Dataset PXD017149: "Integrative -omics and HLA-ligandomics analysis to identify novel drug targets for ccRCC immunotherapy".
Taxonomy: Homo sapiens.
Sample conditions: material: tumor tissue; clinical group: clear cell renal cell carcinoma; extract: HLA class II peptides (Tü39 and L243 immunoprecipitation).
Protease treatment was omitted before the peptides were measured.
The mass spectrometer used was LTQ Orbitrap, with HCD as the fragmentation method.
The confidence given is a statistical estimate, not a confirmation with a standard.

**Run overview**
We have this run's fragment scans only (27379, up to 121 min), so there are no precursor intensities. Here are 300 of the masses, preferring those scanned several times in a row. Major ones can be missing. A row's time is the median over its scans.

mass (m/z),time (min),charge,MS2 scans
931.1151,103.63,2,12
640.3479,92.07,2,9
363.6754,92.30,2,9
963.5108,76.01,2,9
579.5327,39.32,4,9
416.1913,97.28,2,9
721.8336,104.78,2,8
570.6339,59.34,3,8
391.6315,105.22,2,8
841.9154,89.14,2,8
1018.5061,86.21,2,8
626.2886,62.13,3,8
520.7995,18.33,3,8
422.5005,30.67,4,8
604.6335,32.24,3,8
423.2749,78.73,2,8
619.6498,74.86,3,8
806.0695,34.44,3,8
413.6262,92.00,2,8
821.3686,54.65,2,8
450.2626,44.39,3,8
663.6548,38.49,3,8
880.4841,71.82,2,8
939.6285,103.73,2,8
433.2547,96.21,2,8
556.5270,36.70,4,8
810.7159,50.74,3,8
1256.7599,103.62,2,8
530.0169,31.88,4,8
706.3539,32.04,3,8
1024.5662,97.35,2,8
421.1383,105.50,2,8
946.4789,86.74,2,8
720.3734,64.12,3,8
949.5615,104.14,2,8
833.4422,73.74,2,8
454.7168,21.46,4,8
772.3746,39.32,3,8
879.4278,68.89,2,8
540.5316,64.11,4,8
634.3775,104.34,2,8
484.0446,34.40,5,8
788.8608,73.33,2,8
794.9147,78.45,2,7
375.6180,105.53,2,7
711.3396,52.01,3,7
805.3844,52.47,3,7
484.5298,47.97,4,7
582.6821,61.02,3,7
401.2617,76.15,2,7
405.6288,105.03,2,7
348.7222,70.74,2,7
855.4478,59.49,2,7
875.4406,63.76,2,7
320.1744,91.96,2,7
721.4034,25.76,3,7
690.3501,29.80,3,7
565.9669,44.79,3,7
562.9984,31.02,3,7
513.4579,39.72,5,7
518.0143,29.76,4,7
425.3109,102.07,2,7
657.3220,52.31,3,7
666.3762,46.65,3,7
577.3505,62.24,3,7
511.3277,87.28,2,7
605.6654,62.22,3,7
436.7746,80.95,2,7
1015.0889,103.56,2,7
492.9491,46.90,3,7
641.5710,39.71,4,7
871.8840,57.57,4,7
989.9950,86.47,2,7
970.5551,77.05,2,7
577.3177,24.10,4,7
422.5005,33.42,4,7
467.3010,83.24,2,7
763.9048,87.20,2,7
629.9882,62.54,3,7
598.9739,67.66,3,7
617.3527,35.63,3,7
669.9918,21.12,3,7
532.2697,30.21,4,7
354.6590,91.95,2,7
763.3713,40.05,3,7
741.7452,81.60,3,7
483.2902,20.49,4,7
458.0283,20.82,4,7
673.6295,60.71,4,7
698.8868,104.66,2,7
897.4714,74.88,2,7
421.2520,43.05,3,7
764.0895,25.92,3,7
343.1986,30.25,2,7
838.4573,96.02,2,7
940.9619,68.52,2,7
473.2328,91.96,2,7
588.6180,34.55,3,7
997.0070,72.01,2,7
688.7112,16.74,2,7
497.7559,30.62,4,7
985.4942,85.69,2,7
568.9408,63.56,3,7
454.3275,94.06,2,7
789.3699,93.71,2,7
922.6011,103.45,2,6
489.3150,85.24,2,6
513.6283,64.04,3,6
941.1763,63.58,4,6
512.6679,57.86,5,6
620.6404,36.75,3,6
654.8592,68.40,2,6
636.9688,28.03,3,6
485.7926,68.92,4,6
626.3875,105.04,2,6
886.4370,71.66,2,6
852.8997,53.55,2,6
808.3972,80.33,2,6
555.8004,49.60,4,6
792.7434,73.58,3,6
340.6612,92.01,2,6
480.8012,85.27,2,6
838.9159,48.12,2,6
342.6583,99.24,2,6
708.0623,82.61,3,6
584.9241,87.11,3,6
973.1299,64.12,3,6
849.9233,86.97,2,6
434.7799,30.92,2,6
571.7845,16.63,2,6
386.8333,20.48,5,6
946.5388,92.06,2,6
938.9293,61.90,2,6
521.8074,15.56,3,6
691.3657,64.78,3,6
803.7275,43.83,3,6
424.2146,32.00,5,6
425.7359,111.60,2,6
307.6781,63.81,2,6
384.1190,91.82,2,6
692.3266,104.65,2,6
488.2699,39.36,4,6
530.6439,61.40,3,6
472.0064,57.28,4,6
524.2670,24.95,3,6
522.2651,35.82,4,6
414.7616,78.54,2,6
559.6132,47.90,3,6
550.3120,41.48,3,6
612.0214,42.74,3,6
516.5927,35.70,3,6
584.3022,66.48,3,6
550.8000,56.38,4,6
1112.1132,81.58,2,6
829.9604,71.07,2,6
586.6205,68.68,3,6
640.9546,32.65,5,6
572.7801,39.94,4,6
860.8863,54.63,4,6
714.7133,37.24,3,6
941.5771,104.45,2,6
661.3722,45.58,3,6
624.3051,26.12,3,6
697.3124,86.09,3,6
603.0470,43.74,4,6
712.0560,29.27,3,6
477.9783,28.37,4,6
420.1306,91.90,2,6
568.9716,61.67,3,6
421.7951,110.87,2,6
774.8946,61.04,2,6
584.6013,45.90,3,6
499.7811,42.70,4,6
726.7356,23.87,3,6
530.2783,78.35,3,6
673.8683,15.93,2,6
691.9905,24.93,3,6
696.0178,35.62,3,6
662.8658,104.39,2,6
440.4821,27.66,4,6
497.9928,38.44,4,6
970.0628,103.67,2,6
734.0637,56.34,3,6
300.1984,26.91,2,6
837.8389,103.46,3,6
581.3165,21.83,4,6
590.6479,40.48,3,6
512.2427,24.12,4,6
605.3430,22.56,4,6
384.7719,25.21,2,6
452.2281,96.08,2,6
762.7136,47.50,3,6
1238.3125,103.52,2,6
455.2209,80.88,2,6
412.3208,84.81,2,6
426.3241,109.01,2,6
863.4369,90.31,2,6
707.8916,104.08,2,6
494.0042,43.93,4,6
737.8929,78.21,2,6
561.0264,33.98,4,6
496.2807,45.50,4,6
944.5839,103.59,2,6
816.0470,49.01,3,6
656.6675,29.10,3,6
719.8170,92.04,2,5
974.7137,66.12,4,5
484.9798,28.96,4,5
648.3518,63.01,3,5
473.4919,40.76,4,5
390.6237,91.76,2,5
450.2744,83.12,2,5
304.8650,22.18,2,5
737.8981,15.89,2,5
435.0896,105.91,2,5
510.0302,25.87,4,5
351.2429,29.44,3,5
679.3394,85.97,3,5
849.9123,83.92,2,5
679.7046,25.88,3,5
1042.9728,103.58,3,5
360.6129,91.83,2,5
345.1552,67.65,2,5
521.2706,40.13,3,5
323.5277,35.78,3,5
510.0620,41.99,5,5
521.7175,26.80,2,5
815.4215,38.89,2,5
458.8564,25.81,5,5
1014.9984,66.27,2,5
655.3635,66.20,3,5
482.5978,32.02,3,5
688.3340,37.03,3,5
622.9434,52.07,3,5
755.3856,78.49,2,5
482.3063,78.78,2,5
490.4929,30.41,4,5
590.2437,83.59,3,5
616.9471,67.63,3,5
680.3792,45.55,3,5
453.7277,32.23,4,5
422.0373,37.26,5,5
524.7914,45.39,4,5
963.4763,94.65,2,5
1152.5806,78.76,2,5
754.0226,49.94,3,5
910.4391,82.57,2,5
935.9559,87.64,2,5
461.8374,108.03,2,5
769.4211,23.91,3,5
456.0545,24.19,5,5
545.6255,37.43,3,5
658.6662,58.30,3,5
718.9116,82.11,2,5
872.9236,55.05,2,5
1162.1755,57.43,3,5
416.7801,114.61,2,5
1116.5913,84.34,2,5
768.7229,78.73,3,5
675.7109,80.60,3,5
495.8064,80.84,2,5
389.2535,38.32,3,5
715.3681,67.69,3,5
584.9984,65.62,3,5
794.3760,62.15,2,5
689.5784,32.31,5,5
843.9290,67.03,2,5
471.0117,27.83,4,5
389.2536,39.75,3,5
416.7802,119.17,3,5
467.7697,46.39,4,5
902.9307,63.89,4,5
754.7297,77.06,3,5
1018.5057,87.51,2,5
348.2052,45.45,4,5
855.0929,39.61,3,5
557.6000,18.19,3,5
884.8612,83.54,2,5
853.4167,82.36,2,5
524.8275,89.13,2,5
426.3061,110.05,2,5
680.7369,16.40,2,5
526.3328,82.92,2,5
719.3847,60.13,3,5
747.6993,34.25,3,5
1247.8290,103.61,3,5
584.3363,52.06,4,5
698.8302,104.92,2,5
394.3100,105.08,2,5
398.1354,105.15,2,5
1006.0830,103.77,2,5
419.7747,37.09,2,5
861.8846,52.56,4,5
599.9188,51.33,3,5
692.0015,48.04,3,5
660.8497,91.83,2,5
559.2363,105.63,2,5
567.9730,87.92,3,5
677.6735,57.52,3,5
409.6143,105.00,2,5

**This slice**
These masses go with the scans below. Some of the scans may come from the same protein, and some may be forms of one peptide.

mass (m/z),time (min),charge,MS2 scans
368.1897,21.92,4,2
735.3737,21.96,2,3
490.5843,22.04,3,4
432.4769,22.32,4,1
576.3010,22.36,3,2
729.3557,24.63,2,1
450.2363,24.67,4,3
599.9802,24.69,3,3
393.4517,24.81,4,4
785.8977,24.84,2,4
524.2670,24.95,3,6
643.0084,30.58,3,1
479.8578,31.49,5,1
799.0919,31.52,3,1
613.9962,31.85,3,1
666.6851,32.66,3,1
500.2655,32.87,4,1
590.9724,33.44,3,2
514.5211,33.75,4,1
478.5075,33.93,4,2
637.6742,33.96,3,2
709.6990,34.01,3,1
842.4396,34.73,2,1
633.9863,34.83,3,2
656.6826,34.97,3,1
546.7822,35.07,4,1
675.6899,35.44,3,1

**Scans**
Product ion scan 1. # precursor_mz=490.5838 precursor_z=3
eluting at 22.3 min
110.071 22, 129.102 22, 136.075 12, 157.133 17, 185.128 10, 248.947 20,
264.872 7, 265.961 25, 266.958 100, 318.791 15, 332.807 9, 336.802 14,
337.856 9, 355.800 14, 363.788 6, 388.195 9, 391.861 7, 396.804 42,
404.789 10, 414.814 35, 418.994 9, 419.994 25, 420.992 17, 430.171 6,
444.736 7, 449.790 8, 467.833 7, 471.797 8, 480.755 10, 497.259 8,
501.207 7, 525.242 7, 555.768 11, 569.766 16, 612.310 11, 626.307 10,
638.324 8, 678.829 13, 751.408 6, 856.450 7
Ion assignments:
ion	m/z
y_8	856.450
y_9²⁺	497.259
y_12²⁺	678.829
b_2	185.128
b_11²⁺	626.307
a_2	157.133
immonium H	110.071
immonium Y	136.075
Peptide candidates:
* LAEYHAKATEHLS | strong
Protein: Apolipoprotein A-I (APOA1, P02647)

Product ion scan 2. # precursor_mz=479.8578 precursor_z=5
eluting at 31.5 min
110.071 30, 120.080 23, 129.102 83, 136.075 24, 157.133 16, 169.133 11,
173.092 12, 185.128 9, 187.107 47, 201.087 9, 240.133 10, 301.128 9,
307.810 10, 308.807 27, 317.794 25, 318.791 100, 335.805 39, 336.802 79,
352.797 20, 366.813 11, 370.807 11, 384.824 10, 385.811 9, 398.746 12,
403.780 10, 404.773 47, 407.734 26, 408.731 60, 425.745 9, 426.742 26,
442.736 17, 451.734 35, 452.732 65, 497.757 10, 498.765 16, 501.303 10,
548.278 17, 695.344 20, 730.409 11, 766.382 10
Ion assignments:
ion	m/z
y_2	187.107
y_7	730.409
b_2	185.128
b_8²⁺	442.736
a_2	157.133
immonium H	110.071
immonium Y	136.075
Peptide candidates:
* LAEYHAKATEHLSTLSEKAKPA | weak
Protein: Apolipoprotein A-I (APOA1, P02647), if the peptide is right

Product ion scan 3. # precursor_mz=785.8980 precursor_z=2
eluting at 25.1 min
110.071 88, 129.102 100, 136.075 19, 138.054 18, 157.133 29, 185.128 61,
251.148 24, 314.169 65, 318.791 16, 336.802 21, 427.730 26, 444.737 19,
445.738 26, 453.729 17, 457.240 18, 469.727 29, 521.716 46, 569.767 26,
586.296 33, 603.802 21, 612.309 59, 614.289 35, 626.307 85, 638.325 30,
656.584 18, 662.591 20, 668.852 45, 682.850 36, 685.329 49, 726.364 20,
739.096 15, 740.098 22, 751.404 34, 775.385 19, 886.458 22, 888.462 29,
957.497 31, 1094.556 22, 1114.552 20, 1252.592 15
Compared with scan 1, the neutral mass is about 101.05 Da heavier. Shared peaks include that scan's b_2 and b_11²⁺. Moved by the same mass: scan 1's y_8 to 957.497 (y_9 here).
Ion assignments:
ion	m/z
y_4	457.240
y_8	886.458
y_9	957.497
y_10	1094.556
b_2	185.128
b_3	314.169
b_5	614.289
b_6	685.329
b_10	1114.552
b_11²⁺	626.307
b_12²⁺	682.850
b_13²⁺	726.364
a_2	157.133
a_5	586.296
HL internal	251.148
immonium H	110.071
immonium Y	136.075
Peptide candidates:
* LAEYHAKATEHLST | very strong
Protein: Apolipoprotein A-I (APOA1, P02647)

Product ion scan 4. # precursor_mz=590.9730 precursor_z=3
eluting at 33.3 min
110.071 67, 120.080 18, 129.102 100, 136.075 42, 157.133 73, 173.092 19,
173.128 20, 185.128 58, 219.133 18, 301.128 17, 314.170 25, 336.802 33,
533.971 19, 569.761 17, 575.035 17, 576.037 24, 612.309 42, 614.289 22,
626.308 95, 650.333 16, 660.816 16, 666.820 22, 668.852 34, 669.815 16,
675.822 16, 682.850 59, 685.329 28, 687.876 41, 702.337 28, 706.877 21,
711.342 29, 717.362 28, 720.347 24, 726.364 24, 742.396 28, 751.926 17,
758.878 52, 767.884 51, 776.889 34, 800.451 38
Against scan 3, the neutral mass is about 200.12 Da heavier. Shared peaks include scan 3's b_2, b_3, b_5, b_6, b_11²⁺, b_12²⁺ and b_13²⁺.
Ion assignments:
ion	m/z
y_2	219.133
b_2	185.128
b_3	314.170
b_5	614.289
b_6	685.329
b_11²⁺	626.308
b_12²⁺	682.850
b_13²⁺	726.364
b_14²⁺	776.889
b_13-H2O²⁺	717.362
b_14-H2O²⁺	767.884
a_2	157.133
AT internal	173.092
YH internal	301.128
immonium H	110.071
immonium Y	136.075
Peptide candidates:
* LAEYHAKATEHLSTLS | very strong
Protein: Apolipoprotein A-I (APOA1, P02647)

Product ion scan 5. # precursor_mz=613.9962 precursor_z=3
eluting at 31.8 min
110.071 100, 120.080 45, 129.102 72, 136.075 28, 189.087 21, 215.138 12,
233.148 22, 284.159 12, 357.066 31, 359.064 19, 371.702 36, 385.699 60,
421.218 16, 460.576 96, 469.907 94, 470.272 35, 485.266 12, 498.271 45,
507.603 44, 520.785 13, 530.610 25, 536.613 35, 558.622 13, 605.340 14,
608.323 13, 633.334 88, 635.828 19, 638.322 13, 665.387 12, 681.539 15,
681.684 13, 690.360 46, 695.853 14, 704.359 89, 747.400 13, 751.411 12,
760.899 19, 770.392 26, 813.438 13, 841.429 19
Ion assignments:
ion	m/z
y_2	233.148
b_4	470.272
b_5	633.334
b_6	770.392
b_6²⁺	385.699
b_7	841.429
b_7²⁺	421.218
b_8²⁺	485.266
b_9²⁺	520.785
b_11²⁺	635.828
b_12²⁺	704.359
b_13²⁺	760.899
y_2-H2O	215.138
a_5	605.340
a_7	813.438
precursor-NH3³⁺	608.323
ST internal	189.087
immonium H	110.071
immonium Y	136.075
Peptide candidates:
* RLAEYHAKATEHLSTL | very strong
Protein: Apolipoprotein A-I (APOA1, P02647)

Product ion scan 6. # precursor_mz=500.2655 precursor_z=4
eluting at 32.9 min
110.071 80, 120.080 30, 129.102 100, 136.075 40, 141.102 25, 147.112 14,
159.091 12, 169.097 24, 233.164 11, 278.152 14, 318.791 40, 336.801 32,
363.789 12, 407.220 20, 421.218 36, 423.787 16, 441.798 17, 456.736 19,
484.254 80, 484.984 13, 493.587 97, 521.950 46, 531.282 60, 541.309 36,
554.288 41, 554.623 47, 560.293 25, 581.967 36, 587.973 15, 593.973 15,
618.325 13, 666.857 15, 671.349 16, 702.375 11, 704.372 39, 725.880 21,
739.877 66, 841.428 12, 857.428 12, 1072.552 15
Against scan 4, this peptide measures about 227.14 Da heavier. Moved by the same mass, divided by the ion's charge: scan 4's b_3 to 541.309 (b_5 here), b_5 to 841.428 (b_7 here), b_11²⁺ to 739.877 (b_13²⁺ here).
Ion assignments:
ion	m/z
b_5	541.309
b_6	704.372
b_7	841.428
b_7²⁺	421.218
b_8²⁺	456.736
b_12²⁺	671.349
b_13²⁺	739.877
b_13³⁺	493.587
b_14³⁺	531.282
b_15³⁺	560.293
b_16³⁺	593.973
immonium H	110.071
immonium Y	136.075
Peptide candidates:
* ARLAEYHAKATEHLSTLS | very strong
Protein: Apolipoprotein A-I (APOA1, P02647)

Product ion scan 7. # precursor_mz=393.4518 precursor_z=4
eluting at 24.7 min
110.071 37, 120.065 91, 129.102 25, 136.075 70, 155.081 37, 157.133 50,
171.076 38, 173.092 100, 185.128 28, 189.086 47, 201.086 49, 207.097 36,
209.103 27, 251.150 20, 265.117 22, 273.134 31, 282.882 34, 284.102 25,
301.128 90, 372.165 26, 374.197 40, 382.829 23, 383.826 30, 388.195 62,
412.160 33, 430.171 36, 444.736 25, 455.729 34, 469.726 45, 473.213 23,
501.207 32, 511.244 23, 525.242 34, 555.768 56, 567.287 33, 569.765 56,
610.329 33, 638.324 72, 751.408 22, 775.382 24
Ion assignments:
ion	m/z
y_1	120.065
y_2	207.097
b_2	185.128
y_2-H2O	189.086
a_2	157.133
YHA internal	372.165
EYH-H2O internal	412.160
EYH internal	430.171
AEYH internal	501.207
immonium H	110.071
immonium Y	136.075
Peptide candidates:
* LAEYHAKATEHLST | weak
Protein: Apolipoprotein A-I (APOA1, P02647), if the peptide is right

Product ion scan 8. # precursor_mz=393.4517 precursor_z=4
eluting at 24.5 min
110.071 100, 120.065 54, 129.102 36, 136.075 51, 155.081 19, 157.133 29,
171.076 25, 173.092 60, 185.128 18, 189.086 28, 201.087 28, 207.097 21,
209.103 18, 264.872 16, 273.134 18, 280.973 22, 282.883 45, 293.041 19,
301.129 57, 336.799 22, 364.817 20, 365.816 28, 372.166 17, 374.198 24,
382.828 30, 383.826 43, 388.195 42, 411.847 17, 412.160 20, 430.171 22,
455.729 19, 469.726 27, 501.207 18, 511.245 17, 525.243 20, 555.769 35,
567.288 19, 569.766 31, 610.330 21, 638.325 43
Ion assignments:
ion	m/z
y_1	120.065
y_2	207.097
b_2	185.128
y_2-H2O	189.086
a_2	157.133
YHA internal	372.166
EYH-H2O internal	412.160
EYH internal	430.171
AEYH internal	501.207
immonium H	110.071
immonium Y	136.075
Peptide candidates:
* LAEYHAKATEHLST | weak
Protein: Apolipoprotein A-I (APOA1, P02647), if the peptide is right

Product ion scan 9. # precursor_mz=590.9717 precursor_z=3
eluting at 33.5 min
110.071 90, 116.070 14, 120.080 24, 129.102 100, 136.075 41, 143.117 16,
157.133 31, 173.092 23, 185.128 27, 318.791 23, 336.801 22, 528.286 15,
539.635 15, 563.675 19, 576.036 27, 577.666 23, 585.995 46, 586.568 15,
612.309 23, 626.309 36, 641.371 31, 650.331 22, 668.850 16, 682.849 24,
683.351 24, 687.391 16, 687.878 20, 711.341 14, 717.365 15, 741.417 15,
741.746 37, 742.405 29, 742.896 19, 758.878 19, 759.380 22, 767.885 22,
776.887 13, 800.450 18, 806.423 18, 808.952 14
The same precursor as scan 4 and at about the same time. Shared peaks include that scan's b_2, b_11²⁺, b_12²⁺ and b_14²⁺.
Ion assignments:
ion	m/z
b_2	185.128
b_11²⁺	626.309
b_12²⁺	682.849
b_14²⁺	776.887
b_13-H2O²⁺	717.365
b_14-H2O²⁺	767.885
a_2	157.133
immonium H	110.071
immonium Y	136.075
b_12²⁺+i	683.351
Peptide candidates:
* LAEYHAKATEHLSTLS | strong
Protein: Apolipoprotein A-I (APOA1, P02647)

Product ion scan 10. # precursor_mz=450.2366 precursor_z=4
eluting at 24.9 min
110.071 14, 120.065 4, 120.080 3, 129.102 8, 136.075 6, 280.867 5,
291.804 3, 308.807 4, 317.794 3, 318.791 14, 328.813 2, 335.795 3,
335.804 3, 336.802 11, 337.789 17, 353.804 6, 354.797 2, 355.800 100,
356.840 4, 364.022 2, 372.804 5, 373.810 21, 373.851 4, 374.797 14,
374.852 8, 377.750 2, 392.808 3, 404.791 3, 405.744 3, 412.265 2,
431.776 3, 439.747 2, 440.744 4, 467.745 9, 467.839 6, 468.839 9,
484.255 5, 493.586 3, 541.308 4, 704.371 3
Compared with scan 6, this peptide measures about 200.12 Da lighter. The peaks in common include that scan's b_5, b_6 and b_13³⁺.
Ion assignments:
ion	m/z
y_1	120.065
b_4	412.265
b_5	541.308
b_6	704.371
b_13³⁺	493.586
immonium H	110.071
immonium Y	136.075
Peptide candidates:
* ARLAEYHAKATEHLST | strong
Protein: Apolipoprotein A-I (APOA1, P02647)

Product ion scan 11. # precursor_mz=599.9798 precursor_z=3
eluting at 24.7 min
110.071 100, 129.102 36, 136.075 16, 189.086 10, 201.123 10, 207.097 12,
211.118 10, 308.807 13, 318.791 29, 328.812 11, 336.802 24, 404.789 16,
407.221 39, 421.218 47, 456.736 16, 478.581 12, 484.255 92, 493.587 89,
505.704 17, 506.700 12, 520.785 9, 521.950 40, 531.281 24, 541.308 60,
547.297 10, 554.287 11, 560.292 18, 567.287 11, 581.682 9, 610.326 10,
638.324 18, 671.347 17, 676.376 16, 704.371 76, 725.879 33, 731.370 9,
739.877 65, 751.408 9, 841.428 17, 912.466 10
Relative to scan 6, the neutral mass is about 200.12 Da lighter. Shared peaks include that scan's b_5, b_6, b_7, b_7²⁺, b_8²⁺, b_12²⁺ and b_13²⁺.
Ion assignments:
ion	m/z
y_2	207.097
b_5	541.308
b_6	704.371
b_7	841.428
b_7²⁺	421.218
b_8	912.466
b_8²⁺	456.736
b_9²⁺	520.785
b_12²⁺	671.347
b_13²⁺	739.877
y_2-H2O	189.086
b_2-NH3	211.118
b_10-H2O²⁺	547.297
b_13-NH3²⁺	731.370
a_6	676.376
LS internal	201.123
immonium H	110.071
immonium Y	136.075
Peptide candidates:
* ARLAEYHAKATEHLST | very strong
Protein: Apolipoprotein A-I (APOA1, P02647)

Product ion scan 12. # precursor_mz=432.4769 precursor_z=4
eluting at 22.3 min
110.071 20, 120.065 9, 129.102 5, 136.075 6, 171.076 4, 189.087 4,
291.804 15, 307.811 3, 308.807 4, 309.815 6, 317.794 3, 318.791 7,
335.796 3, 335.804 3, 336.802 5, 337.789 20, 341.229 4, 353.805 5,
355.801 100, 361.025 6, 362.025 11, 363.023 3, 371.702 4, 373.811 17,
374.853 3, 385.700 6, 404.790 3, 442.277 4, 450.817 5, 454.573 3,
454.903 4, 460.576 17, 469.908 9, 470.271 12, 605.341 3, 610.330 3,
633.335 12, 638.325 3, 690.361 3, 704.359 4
Compared with scan 10, the neutral mass is about 71.04 Da lighter. Shared peaks include scan 10's y_1. Moved by the same mass, divided by the ion's charge: that scan's b_4 to 341.229 (b_3 here), b_5 to 470.271 (b_4 here), b_6 to 633.335 (b_5 here), b_13³⁺ to 469.908 (b_12³⁺ here).
Ion assignments:
ion	m/z
y_1	120.065
b_3	341.229
b_4	470.271
b_5	633.335
b_6²⁺	385.700
b_12²⁺	704.359
b_12³⁺	469.908
y_2-H2O	189.087
a_4	442.277
a_5	605.341
immonium H	110.071
immonium Y	136.075
Peptide candidates:
* RLAEYHAKATEHLST | strong
Protein: Apolipoprotein A-I (APOA1, P02647)

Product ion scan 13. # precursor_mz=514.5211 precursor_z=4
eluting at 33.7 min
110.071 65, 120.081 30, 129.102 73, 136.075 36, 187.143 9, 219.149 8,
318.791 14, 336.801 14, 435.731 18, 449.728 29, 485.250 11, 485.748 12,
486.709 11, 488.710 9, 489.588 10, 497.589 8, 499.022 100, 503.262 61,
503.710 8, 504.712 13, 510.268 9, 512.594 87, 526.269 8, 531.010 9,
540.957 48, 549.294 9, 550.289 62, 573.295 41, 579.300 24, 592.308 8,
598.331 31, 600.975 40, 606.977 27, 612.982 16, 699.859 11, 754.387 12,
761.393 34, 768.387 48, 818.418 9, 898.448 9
Compared with scan 6, this peptide measures about 57.02 Da heavier. Shifted by that mass, divided by the ion's charge: that scan's b_5 to 598.331 (b_6 here), b_6 to 761.393 (b_7 here), b_7 to 898.448 (b_8 here), b_7²⁺ to 449.728 (b_8²⁺ here), b_8²⁺ to 485.250 (b_9²⁺ here).
Ion assignments:
ion	m/z
b_6	598.331
b_7	761.393
b_8	898.448
b_8²⁺	449.728
b_9²⁺	485.250
b_10²⁺	549.294
b_13²⁺	699.859
b_14²⁺	768.387
b_14³⁺	512.594
b_15³⁺	550.289
b_17³⁺	612.982
precursor-NH3⁴⁺	510.268
immonium H	110.071
immonium Y	136.075
b_9²⁺+i	485.748
Peptide candidates:
* GARLAEYHAKATEHLSTLS | very strong
Protein: Apolipoprotein A-I (APOA1, P02647)

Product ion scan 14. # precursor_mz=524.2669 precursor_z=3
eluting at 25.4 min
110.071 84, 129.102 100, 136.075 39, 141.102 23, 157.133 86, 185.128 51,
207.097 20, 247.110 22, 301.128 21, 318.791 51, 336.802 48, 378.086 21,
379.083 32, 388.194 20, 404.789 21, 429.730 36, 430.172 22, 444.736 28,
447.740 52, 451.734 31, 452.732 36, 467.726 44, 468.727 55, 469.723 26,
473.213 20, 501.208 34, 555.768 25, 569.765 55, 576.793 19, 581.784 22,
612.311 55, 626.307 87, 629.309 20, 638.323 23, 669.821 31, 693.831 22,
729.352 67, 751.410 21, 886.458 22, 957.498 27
Same neutral mass as scan 3, at another charge and at about the same time. The peaks in common include scan 3's b_2, b_11²⁺, y_8 and y_9.
Ion assignments:
ion	m/z
y_2	207.097
y_8	886.458
y_9	957.498
y_11²⁺	629.309
y_12²⁺	693.831
y_13²⁺	729.352
b_2	185.128
b_11²⁺	626.307
a_2	157.133
EYH internal	430.172
AEYH internal	501.208
immonium H	110.071
immonium Y	136.075
Peptide candidates:
* LAEYHAKATEHLST | very strong
Protein: Apolipoprotein A-I (APOA1, P02647)

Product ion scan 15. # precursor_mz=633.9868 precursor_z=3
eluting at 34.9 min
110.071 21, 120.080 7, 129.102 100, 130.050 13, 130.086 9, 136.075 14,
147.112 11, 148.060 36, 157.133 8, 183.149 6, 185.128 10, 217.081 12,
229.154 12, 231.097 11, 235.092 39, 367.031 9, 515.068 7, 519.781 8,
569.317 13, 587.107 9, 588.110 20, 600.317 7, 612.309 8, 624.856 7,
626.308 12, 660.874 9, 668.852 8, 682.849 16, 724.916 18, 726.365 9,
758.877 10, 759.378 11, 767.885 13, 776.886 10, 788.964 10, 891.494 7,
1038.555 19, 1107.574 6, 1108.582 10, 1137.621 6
Relative to scan 4, the neutral mass is about 129.04 Da heavier. Shared peaks include scan 4's b_2, b_11²⁺, b_12²⁺, b_13²⁺ and b_14²⁺.
Ion assignments:
ion	m/z
y_1	148.060
y_2	235.092
b_2	185.128
b_11²⁺	626.308
b_12²⁺	682.849
b_13²⁺	726.365
b_14²⁺	776.886
y_1-H2O	130.050
y_2-H2O	217.081
b_14-H2O²⁺	767.885
a_2	157.133
immonium H	110.071
immonium Y	136.075
Peptide candidates:
* LAEYHAKATEHLSTLSE | strong
Protein: Apolipoprotein A-I (APOA1, P02647)

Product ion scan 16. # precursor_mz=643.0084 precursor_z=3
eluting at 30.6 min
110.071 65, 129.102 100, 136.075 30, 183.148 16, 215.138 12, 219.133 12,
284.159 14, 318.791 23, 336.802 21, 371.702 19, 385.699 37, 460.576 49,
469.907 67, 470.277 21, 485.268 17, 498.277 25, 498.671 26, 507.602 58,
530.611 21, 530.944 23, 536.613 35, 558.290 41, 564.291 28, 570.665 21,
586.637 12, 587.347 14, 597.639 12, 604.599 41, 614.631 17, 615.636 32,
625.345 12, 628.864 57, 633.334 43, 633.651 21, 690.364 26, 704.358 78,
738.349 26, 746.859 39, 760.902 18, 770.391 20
Relative to scan 6, the neutral mass is about 71.03 Da lighter. Moved by the same mass, divided by the ion's charge: scan 6's b_5 to 470.277 (b_4 here), b_6 to 633.334 (b_5 here), b_7 to 770.391 (b_6 here), b_7²⁺ to 385.699 (b_6²⁺ here), b_13²⁺ to 704.358 (b_12²⁺ here).
Ion assignments:
ion	m/z
y_2	219.133
b_4	470.277
b_5	633.334
b_6	770.391
b_6²⁺	385.699
b_8²⁺	485.268
b_12²⁺	704.358
b_13²⁺	760.902
immonium H	110.071
immonium Y	136.075
Peptide candidates:
* RLAEYHAKATEHLSTLS | strong
Protein: Apolipoprotein A-I (APOA1, P02647)

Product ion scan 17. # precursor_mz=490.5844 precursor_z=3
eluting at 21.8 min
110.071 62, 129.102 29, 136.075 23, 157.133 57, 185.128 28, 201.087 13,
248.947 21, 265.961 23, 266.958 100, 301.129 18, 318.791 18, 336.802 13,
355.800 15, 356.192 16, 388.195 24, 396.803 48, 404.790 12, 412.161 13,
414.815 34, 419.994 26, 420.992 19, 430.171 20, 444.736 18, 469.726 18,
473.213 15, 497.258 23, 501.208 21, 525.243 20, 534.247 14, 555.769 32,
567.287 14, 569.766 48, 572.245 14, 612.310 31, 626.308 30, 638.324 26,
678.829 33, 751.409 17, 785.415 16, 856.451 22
The same precursor as scan 1. The peaks in common include that scan's b_2, b_11²⁺, y_8, y_9²⁺ and y_12²⁺.
Ion assignments:
ion	m/z
y_3	356.192
y_7	785.415
y_8	856.451
y_9²⁺	497.258
y_12²⁺	678.829
b_2	185.128
b_11²⁺	626.308
a_2	157.133
EYH-H2O internal	412.161
EYH internal	430.171
AEYH internal	501.208
immonium H	110.071
immonium Y	136.075
Peptide candidates:
* LAEYHAKATEHLS | very strong
Protein: Apolipoprotein A-I (APOA1, P02647)

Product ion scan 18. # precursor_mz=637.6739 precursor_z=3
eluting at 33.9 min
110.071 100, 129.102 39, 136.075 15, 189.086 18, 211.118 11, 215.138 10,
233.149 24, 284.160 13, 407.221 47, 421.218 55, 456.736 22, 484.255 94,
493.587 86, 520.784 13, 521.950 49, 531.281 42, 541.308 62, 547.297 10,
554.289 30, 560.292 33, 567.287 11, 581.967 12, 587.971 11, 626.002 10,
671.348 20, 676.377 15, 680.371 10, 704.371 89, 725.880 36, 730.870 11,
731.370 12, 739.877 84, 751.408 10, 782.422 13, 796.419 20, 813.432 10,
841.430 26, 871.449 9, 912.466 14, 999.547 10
Compared with scan 5, the neutral mass is about 71.03 Da heavier. The peaks in common include that scan's y_2. Moved by the same mass, divided by the ion's charge: scan 5's b_4 to 541.308 (b_5 here), b_5 to 704.371 (b_6 here), b_6 to 841.430 (b_7 here), b_6²⁺ to 421.218 (b_7²⁺ here), b_7 to 912.466 (b_8 here).
Ion assignments:
ion	m/z
y_2	233.149
y_8	871.449
y_9	999.547
b_5	541.308
b_6	704.371
b_7	841.430
b_7²⁺	421.218
b_8	912.466
b_8²⁺	456.736
b_9²⁺	520.784
b_12²⁺	671.348
b_13²⁺	739.877
b_14²⁺	796.419
y_2-H2O	215.138
b_2-NH3	211.118
b_10-H2O²⁺	547.297
b_13-H2O²⁺	730.870
b_13-NH3²⁺	731.370
a_6	676.377
a_7	813.432
ST internal	189.086
immonium H	110.071
immonium Y	136.075
Peptide candidates:
* ARLAEYHAKATEHLSTL | very strong
Protein: Apolipoprotein A-I (APOA1, P02647)

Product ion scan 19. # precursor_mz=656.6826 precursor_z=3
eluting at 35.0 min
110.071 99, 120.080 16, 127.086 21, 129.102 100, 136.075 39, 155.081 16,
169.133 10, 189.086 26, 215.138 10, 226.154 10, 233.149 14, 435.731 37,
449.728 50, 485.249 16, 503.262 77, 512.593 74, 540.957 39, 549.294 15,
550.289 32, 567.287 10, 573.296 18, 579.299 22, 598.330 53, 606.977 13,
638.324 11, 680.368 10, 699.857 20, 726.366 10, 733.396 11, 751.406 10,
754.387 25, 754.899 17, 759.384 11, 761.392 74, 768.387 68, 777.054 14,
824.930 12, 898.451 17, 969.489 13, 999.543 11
Compared with scan 18, this peptide measures about 57.03 Da heavier. Shared peaks include that scan's y_2 and y_9. Moved by the same mass, divided by the ion's charge: that scan's b_5 to 598.330 (b_6 here), b_6 to 761.392 (b_7 here), b_7 to 898.451 (b_8 here), b_7²⁺ to 449.728 (b_8²⁺ here), b_8 to 969.489 (b_9 here).
Ion assignments:
ion	m/z
y_2	233.149
y_9	999.543
b_6	598.330
b_7	761.392
b_8	898.451
b_8²⁺	449.728
b_9	969.489
b_9²⁺	485.249
b_10²⁺	549.294
b_13²⁺	699.857
b_14²⁺	768.387
b_15²⁺	824.930
y_2-H2O	215.138
b_14-H2O²⁺	759.384
a_7	733.396
ST internal	189.086
immonium H	110.071
immonium Y	136.075
Peptide candidates:
* GARLAEYHAKATEHLSTL | very strong
Protein: Apolipoprotein A-I (APOA1, P02647)

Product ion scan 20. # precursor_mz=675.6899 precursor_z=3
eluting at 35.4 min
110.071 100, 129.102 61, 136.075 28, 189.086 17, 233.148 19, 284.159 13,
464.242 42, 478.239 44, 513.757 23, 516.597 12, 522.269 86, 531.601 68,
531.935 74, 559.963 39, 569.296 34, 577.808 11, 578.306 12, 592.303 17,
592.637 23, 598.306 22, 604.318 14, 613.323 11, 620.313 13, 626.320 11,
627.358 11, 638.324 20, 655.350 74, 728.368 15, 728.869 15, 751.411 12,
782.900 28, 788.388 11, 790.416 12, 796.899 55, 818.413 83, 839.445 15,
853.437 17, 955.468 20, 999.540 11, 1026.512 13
Relative to scan 19, the neutral mass is about 57.02 Da heavier. Recurring here: that scan's y_2 and y_9. Moved by the same mass, divided by the ion's charge: scan 19's b_6 to 655.350 (b_7 here), b_7 to 818.413 (b_8 here), b_8 to 955.468 (b_9 here), b_8²⁺ to 478.239 (b_9²⁺ here), b_9 to 1026.512 (b_10 here).
Ion assignments:
ion	m/z
y_2	233.148
y_9	999.540
y_11²⁺	604.318
b_7	655.350
b_8	818.413
b_9	955.468
b_9²⁺	478.239
b_10	1026.512
b_10²⁺	513.757
b_11²⁺	577.808
b_12²⁺	613.323
b_14²⁺	728.368
b_15²⁺	796.899
b_16²⁺	853.437
b_7-NH3	638.324
b_11-NH3²⁺	569.296
b_15-NH3²⁺	788.388
a_7	627.358
a_8	790.416
ST internal	189.086
immonium H	110.071
immonium Y	136.075
b_11²⁺+i	578.306
b_14²⁺+i	728.869
Peptide candidates:
* GGARLAEYHAKATEHLSTL | very strong
Protein: Apolipoprotein A-I (APOA1, P02647)

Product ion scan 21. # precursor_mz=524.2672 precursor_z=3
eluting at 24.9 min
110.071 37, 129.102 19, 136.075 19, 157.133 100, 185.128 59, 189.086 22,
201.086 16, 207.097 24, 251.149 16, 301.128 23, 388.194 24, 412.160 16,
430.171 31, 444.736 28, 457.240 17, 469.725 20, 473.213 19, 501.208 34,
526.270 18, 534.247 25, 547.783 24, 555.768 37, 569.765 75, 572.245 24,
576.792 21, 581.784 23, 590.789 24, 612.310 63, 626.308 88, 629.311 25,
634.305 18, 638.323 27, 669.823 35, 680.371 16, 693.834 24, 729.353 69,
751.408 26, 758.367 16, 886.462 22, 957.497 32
The same precursor as scan 14. The peaks in common include that scan's b_2, b_11²⁺, y_2, y_8, y_9, y_11²⁺, y_12²⁺ and y_13²⁺.
Ion assignments:
ion	m/z
y_2	207.097
y_4	457.240
y_7	758.367
y_8	886.462
y_9	957.497
y_10²⁺	547.783
y_11²⁺	629.311
y_12²⁺	693.834
y_13²⁺	729.353
b_2	185.128
b_11²⁺	626.308
y_2-H2O	189.086
a_2	157.133
AE internal	201.086
HL internal	251.149
YH internal	301.128
EYH-H2O internal	412.160
EYH internal	430.171
AEYH internal	501.208
immonium H	110.071
immonium Y	136.075
Peptide candidates:
* LAEYHAKATEHLST | very strong
Protein: Apolipoprotein A-I (APOA1, P02647)

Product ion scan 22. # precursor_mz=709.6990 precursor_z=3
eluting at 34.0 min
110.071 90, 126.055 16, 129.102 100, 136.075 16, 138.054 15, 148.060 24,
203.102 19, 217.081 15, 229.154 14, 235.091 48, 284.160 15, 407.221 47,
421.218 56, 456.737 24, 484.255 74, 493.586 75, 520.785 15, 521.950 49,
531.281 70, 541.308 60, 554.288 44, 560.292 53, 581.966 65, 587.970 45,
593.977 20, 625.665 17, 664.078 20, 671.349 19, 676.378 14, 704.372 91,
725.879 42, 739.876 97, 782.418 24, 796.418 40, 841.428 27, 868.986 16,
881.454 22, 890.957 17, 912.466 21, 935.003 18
Against scan 6, this peptide measures about 129.04 Da heavier. Shared peaks include scan 6's b_5, b_6, b_7, b_7²⁺, b_8²⁺, b_12²⁺ and b_13²⁺.
Ion assignments:
ion	m/z
y_1	148.060
y_2	235.091
b_5	541.308
b_6	704.372
b_7	841.428
b_7²⁺	421.218
b_8	912.466
b_8²⁺	456.737
b_9²⁺	520.785
b_12²⁺	671.349
b_13²⁺	739.876
b_14²⁺	796.418
y_2-H2O	217.081
b_16-H2O²⁺	881.454
a_6	676.378
immonium H	110.071
immonium Y	136.075
Peptide candidates:
* ARLAEYHAKATEHLSTLSE | very strong
Protein: Apolipoprotein A-I (APOA1, P02647)

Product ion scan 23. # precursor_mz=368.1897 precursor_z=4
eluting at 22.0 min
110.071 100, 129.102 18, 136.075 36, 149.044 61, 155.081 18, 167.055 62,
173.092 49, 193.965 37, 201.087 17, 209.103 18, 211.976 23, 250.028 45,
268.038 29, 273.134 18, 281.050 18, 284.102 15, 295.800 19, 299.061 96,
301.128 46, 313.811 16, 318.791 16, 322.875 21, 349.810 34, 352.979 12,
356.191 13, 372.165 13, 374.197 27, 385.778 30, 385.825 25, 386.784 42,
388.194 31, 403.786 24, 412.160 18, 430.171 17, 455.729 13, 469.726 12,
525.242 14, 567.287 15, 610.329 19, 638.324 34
Ion assignments:
ion	m/z
y_3	356.191
immonium H	110.071
immonium Y	136.075
Peptide candidates:
* LAEYHAKATEHLS | weak
Protein: Apolipoprotein A-I (APOA1, P02647), if the peptide is right

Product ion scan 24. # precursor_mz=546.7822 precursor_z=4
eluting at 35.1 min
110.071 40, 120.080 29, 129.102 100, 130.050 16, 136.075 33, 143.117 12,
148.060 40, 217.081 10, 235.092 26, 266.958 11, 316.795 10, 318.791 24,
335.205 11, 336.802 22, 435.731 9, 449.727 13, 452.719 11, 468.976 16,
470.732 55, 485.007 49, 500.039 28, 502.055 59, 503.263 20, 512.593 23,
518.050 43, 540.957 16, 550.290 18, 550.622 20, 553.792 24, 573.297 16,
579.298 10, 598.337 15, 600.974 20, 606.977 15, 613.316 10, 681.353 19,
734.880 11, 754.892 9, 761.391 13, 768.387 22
Against scan 22, the neutral mass is about 57.02 Da heavier. Recurring here: that scan's y_1 and y_2. Shifted by that mass, divided by the ion's charge: scan 22's b_6 to 761.391 (b_7 here), b_7²⁺ to 449.727 (b_8²⁺ here), b_13²⁺ to 768.387 (b_14²⁺ here).
Ion assignments:
ion	m/z
y_1	148.060
y_2	235.092
b_7	761.391
b_8²⁺	449.727
b_14²⁺	768.387
b_14³⁺	512.593
b_15³⁺	550.290
b_16³⁺	579.298
y_1-H2O	130.050
y_2-H2O	217.081
immonium H	110.071
immonium Y	136.075
b_15³⁺+i	550.622
Peptide candidates:
* GARLAEYHAKATEHLSTLSE | strong
Protein: Apolipoprotein A-I (APOA1, P02647)

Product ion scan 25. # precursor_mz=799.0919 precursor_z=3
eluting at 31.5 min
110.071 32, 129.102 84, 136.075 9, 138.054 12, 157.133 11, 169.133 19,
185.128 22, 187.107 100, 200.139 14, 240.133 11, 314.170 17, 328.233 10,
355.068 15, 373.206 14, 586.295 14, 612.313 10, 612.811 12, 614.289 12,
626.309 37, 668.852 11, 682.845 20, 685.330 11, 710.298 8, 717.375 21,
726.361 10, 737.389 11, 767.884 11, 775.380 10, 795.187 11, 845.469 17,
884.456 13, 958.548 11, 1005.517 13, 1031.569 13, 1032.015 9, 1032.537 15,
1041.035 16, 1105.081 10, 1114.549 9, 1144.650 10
Against scan 15, the neutral mass is about 495.32 Da heavier. Recurring here: scan 15's b_2, b_11²⁺, b_12²⁺ and b_13²⁺.
Ion assignments:
ion	m/z
y_2	187.107
y_10	1031.569
y_11	1144.650
b_2	185.128
b_3	314.170
b_5	614.289
b_6	685.330
b_8	884.456
b_10	1114.549
b_11²⁺	626.309
b_12²⁺	682.845
b_13²⁺	726.361
b_18²⁺	1005.517
b_19²⁺	1041.035
b_20²⁺	1105.081
b_14-H2O²⁺	767.884
b_19-H2O²⁺	1032.015
a_2	157.133
a_5	586.295
AK internal	200.139
KAK internal	328.233
immonium H	110.071
immonium Y	136.075
Peptide candidates:
* LAEYHAKATEHLSTLSEKAKPA | very strong
Protein: Apolipoprotein A-I (APOA1, P02647)

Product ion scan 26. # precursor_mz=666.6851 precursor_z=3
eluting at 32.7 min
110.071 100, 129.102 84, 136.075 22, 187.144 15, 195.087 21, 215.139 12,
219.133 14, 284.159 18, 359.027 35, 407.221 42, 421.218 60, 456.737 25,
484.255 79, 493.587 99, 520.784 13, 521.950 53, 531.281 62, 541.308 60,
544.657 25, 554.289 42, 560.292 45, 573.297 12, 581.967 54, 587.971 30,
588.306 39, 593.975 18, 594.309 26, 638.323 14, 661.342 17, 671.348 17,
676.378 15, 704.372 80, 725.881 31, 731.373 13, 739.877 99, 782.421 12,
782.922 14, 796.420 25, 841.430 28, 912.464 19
The same neutral mass as scan 6, at another charge and at about the same time. The peaks in common include that scan's b_5, b_6, b_7, b_7²⁺, b_8²⁺, b_12²⁺ and b_13²⁺.
Ion assignments:
ion	m/z
y_2	219.133
b_5	541.308
b_6	704.372
b_7	841.430
b_7²⁺	421.218
b_8	912.464
b_8²⁺	456.737
b_9²⁺	520.784
b_12²⁺	671.348
b_13²⁺	739.877
b_14²⁺	796.420
a_6	676.378
TL-CO internal	187.144
TL internal	215.139
immonium H	110.071
immonium Y	136.075
Peptide candidates:
* ARLAEYHAKATEHLSTLS | very strong
Protein: Apolipoprotein A-I (APOA1, P02647)

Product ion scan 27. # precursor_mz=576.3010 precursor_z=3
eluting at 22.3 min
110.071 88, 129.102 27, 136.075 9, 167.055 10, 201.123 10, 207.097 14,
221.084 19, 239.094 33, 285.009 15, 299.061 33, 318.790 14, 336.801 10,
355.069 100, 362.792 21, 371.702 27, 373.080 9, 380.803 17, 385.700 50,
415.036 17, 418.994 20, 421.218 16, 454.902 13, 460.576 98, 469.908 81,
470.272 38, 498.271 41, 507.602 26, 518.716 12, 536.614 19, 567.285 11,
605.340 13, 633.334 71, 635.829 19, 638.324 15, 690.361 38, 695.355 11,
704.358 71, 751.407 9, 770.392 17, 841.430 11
The same neutral mass as scan 12, at another charge and at about the same time. The peaks in common include scan 12's b_4, b_5, b_6²⁺ and b_12²⁺.
Ion assignments:
ion	m/z
y_2	207.097
b_4	470.272
b_5	633.334
b_6	770.392
b_6²⁺	385.700
b_7	841.430
b_7²⁺	421.218
b_11²⁺	635.829
b_12²⁺	704.358
b_12-H2O²⁺	695.355
a_5	605.340
immonium H	110.071
immonium Y	136.075
Peptide candidates:
* RLAEYHAKATEHLST | very strong
Protein: Apolipoprotein A-I (APOA1, P02647)

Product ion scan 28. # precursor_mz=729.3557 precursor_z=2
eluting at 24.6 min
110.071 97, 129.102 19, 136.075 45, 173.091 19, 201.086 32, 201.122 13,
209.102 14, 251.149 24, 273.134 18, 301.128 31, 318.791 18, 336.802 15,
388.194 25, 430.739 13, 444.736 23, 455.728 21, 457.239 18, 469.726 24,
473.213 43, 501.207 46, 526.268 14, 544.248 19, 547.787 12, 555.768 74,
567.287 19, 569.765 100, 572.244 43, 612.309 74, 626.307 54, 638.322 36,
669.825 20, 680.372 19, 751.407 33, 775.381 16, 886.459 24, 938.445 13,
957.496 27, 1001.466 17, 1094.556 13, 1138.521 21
Compared with scan 14, the neutral mass is about 113.08 Da lighter. The peaks in common include scan 14's y_8 and y_9. Shifted by that mass, divided by the ion's charge: scan 14's b_11²⁺ to 569.765 (b_10²⁺ here).
Ion assignments:
ion	m/z
y_4	457.239
y_8	886.459
y_9	957.496
y_10	1094.556
y_10²⁺	547.787
b_2	201.086
b_4	501.207
b_5	572.244
b_9	1001.466
b_10	1138.521
b_10²⁺	569.765
b_11²⁺	626.307
b_12²⁺	669.825
a_2	173.091
a_4	473.213
a_5	544.248
LS internal	201.122
HA internal	209.102
HL internal	251.149
YH-CO internal	273.134
YH internal	301.128
immonium H	110.071
immonium Y	136.075
Peptide candidates:
* AEYHAKATEHLST | very strong
Protein: Apolipoprotein A-I (APOA1, P02647)

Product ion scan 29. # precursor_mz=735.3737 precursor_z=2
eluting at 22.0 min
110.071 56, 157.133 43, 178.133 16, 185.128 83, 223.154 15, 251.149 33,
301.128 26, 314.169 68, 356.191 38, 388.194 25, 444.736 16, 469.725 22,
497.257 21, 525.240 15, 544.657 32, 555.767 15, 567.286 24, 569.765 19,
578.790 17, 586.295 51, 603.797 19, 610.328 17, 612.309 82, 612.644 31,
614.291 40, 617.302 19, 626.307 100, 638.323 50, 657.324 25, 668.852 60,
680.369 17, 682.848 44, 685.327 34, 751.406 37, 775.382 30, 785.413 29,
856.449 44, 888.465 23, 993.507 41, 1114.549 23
Same neutral mass as scan 17, in a different charge state and at about the same time. Recurring here: scan 17's b_2, b_11²⁺, y_3, y_7, y_8 and y_9²⁺.
Ion assignments:
ion	m/z
y_3	356.191
y_6	657.324
y_7	785.413
y_8	856.449
y_9	993.507
y_9²⁺	497.257
y_10²⁺	578.790
b_2	185.128
b_3	314.169
b_5	614.291
b_6	685.327
b_10	1114.549
b_11²⁺	626.307
b_12²⁺	682.848
b_11-H2O²⁺	617.302
a_2	157.133
a_5	586.295
HL-CO internal	223.154
HL internal	251.149
YH internal	301.128
immonium H	110.071
Peptide candidates:
* LAEYHAKATEHLS | very strong
Protein: Apolipoprotein A-I (APOA1, P02647)

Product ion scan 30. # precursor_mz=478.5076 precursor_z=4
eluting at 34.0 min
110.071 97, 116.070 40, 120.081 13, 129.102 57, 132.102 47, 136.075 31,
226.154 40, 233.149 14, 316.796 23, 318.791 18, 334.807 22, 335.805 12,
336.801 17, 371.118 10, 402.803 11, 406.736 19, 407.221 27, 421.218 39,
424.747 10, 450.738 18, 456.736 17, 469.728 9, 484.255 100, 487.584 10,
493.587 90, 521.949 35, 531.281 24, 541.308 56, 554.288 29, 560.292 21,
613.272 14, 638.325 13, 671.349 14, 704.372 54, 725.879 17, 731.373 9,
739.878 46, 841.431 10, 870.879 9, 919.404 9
The same neutral mass as scan 18, at another charge and at about the same time. Shared peaks include that scan's b_5, b_6, b_7, b_7²⁺, b_8²⁺, b_12²⁺, b_13²⁺ and y_2.
Ion assignments:
ion	m/z
y_1	132.102
y_2	233.149
b_5	541.308
b_6	704.372
b_7	841.431
b_7²⁺	421.218
b_8²⁺	456.736
b_12²⁺	671.349
b_13²⁺	739.878
b_13³⁺	493.587
b_14³⁺	531.281
b_15³⁺	560.292
immonium H	110.071
immonium Y	136.075
Peptide candidates:
* ARLAEYHAKATEHLSTL | very strong
Protein: Apolipoprotein A-I (APOA1, P02647)

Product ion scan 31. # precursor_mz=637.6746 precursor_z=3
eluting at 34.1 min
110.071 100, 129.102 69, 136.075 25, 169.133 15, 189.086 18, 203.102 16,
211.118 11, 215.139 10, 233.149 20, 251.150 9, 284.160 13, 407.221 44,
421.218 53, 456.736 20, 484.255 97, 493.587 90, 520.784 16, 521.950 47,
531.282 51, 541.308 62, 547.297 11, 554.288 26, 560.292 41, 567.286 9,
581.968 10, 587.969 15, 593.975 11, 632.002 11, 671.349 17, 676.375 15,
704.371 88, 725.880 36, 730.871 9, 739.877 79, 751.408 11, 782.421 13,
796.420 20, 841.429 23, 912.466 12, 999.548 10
The same neutral mass as scan 30, in a different charge state and at about the same time. Shared peaks include scan 30's b_5, b_6, b_7, b_7²⁺, b_8²⁺, b_12²⁺, b_13²⁺ and y_2.
Ion assignments:
ion	m/z
y_2	233.149
y_9	999.548
b_5	541.308
b_6	704.371
b_7	841.429
b_7²⁺	421.218
b_8	912.466
b_8²⁺	456.736
b_9²⁺	520.784
b_12²⁺	671.349
b_13²⁺	739.877
b_14²⁺	796.420
y_2-H2O	215.139
b_2-NH3	211.118
b_10-H2O²⁺	547.297
b_13-H2O²⁺	730.871
a_6	676.375
precursor-NH3³⁺	632.002
ST internal	189.086
HL internal	251.150
immonium H	110.071
immonium Y	136.075
Peptide candidates:
* ARLAEYHAKATEHLSTL | very strong
Protein: Apolipoprotein A-I (APOA1, P02647)

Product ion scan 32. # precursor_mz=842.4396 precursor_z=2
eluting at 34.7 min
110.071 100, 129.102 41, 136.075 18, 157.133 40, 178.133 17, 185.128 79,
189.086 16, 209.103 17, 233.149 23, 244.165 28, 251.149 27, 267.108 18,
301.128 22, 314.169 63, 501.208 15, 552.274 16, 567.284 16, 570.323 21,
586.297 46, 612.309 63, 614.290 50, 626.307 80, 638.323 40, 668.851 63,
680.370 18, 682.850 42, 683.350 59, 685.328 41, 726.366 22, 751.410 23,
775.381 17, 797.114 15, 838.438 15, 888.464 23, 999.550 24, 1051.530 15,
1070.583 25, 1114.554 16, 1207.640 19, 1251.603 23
Against scan 9, the neutral mass is about 87.03 Da lighter. Shared peaks include that scan's b_2, b_11²⁺ and b_12²⁺.
Ion assignments:
ion	m/z
y_2	233.149
y_5	570.323
y_9	999.550
y_10	1070.583
y_11	1207.640
b_2	185.128
b_3	314.169
b_5	614.290
b_6	685.328
b_10	1114.554
b_11	1251.603
b_11²⁺	626.307
b_12²⁺	682.850
b_13²⁺	726.366
a_2	157.133
a_5	586.297
ST internal	189.086
HA internal	209.103
HL internal	251.149
EH internal	267.108
YH internal	301.128
AEYH internal	501.208
immonium H	110.071
immonium Y	136.075
b_12²⁺+i	683.350
Peptide candidates:
* LAEYHAKATEHLSTL | very strong
Protein: Apolipoprotein A-I (APOA1, P02647)

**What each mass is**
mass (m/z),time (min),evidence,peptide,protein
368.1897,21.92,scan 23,LAEYHAKATEHLS (uncertain),"APOA1, if the peptide is right"
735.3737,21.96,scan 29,LAEYHAKATEHLS,APOA1
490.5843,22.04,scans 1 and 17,LAEYHAKATEHLS,APOA1
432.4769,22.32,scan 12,RLAEYHAKATEHLST,APOA1
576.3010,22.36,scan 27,RLAEYHAKATEHLST,APOA1
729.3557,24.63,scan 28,AEYHAKATEHLST,APOA1
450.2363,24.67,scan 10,ARLAEYHAKATEHLST,APOA1
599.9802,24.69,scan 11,ARLAEYHAKATEHLST,APOA1
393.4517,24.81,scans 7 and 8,LAEYHAKATEHLST (uncertain),"APOA1, if the peptide is right"
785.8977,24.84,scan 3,LAEYHAKATEHLST,APOA1
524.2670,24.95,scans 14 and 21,LAEYHAKATEHLST,APOA1
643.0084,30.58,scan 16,RLAEYHAKATEHLSTLS,APOA1
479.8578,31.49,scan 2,LAEYHAKATEHLSTLSEKAKPA (uncertain),"APOA1, if the peptide is right"
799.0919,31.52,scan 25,LAEYHAKATEHLSTLSEKAKPA,APOA1
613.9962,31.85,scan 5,RLAEYHAKATEHLSTL,APOA1
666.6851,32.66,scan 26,ARLAEYHAKATEHLSTLS,APOA1
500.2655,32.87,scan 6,ARLAEYHAKATEHLSTLS,APOA1
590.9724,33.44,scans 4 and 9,LAEYHAKATEHLSTLS,APOA1
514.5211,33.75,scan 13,GARLAEYHAKATEHLSTLS,APOA1
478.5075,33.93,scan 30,ARLAEYHAKATEHLSTL,APOA1
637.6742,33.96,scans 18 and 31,ARLAEYHAKATEHLSTL,APOA1
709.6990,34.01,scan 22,ARLAEYHAKATEHLSTLSE,APOA1
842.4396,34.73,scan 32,LAEYHAKATEHLSTL,APOA1
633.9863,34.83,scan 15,LAEYHAKATEHLSTLSE,APOA1
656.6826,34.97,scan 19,GARLAEYHAKATEHLSTL,APOA1
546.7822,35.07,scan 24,GARLAEYHAKATEHLSTLSE,APOA1
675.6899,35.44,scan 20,GGARLAEYHAKATEHLSTL,APOA1

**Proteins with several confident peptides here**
- Scans 1, 3, 4, 5, 6, 9, 10, 11, 12, 13, 14, 15, 16, 17, 18, 19, 20, 21, 22, 24, 25, 26, 27, 28, 29, 30, 31 and 32: 18 peptides of Apolipoprotein A-I (APOA1, P02647). These scans cover residues 209-234 of its 267 residues. Scans 2, 7, 8 and 23 may belong here too.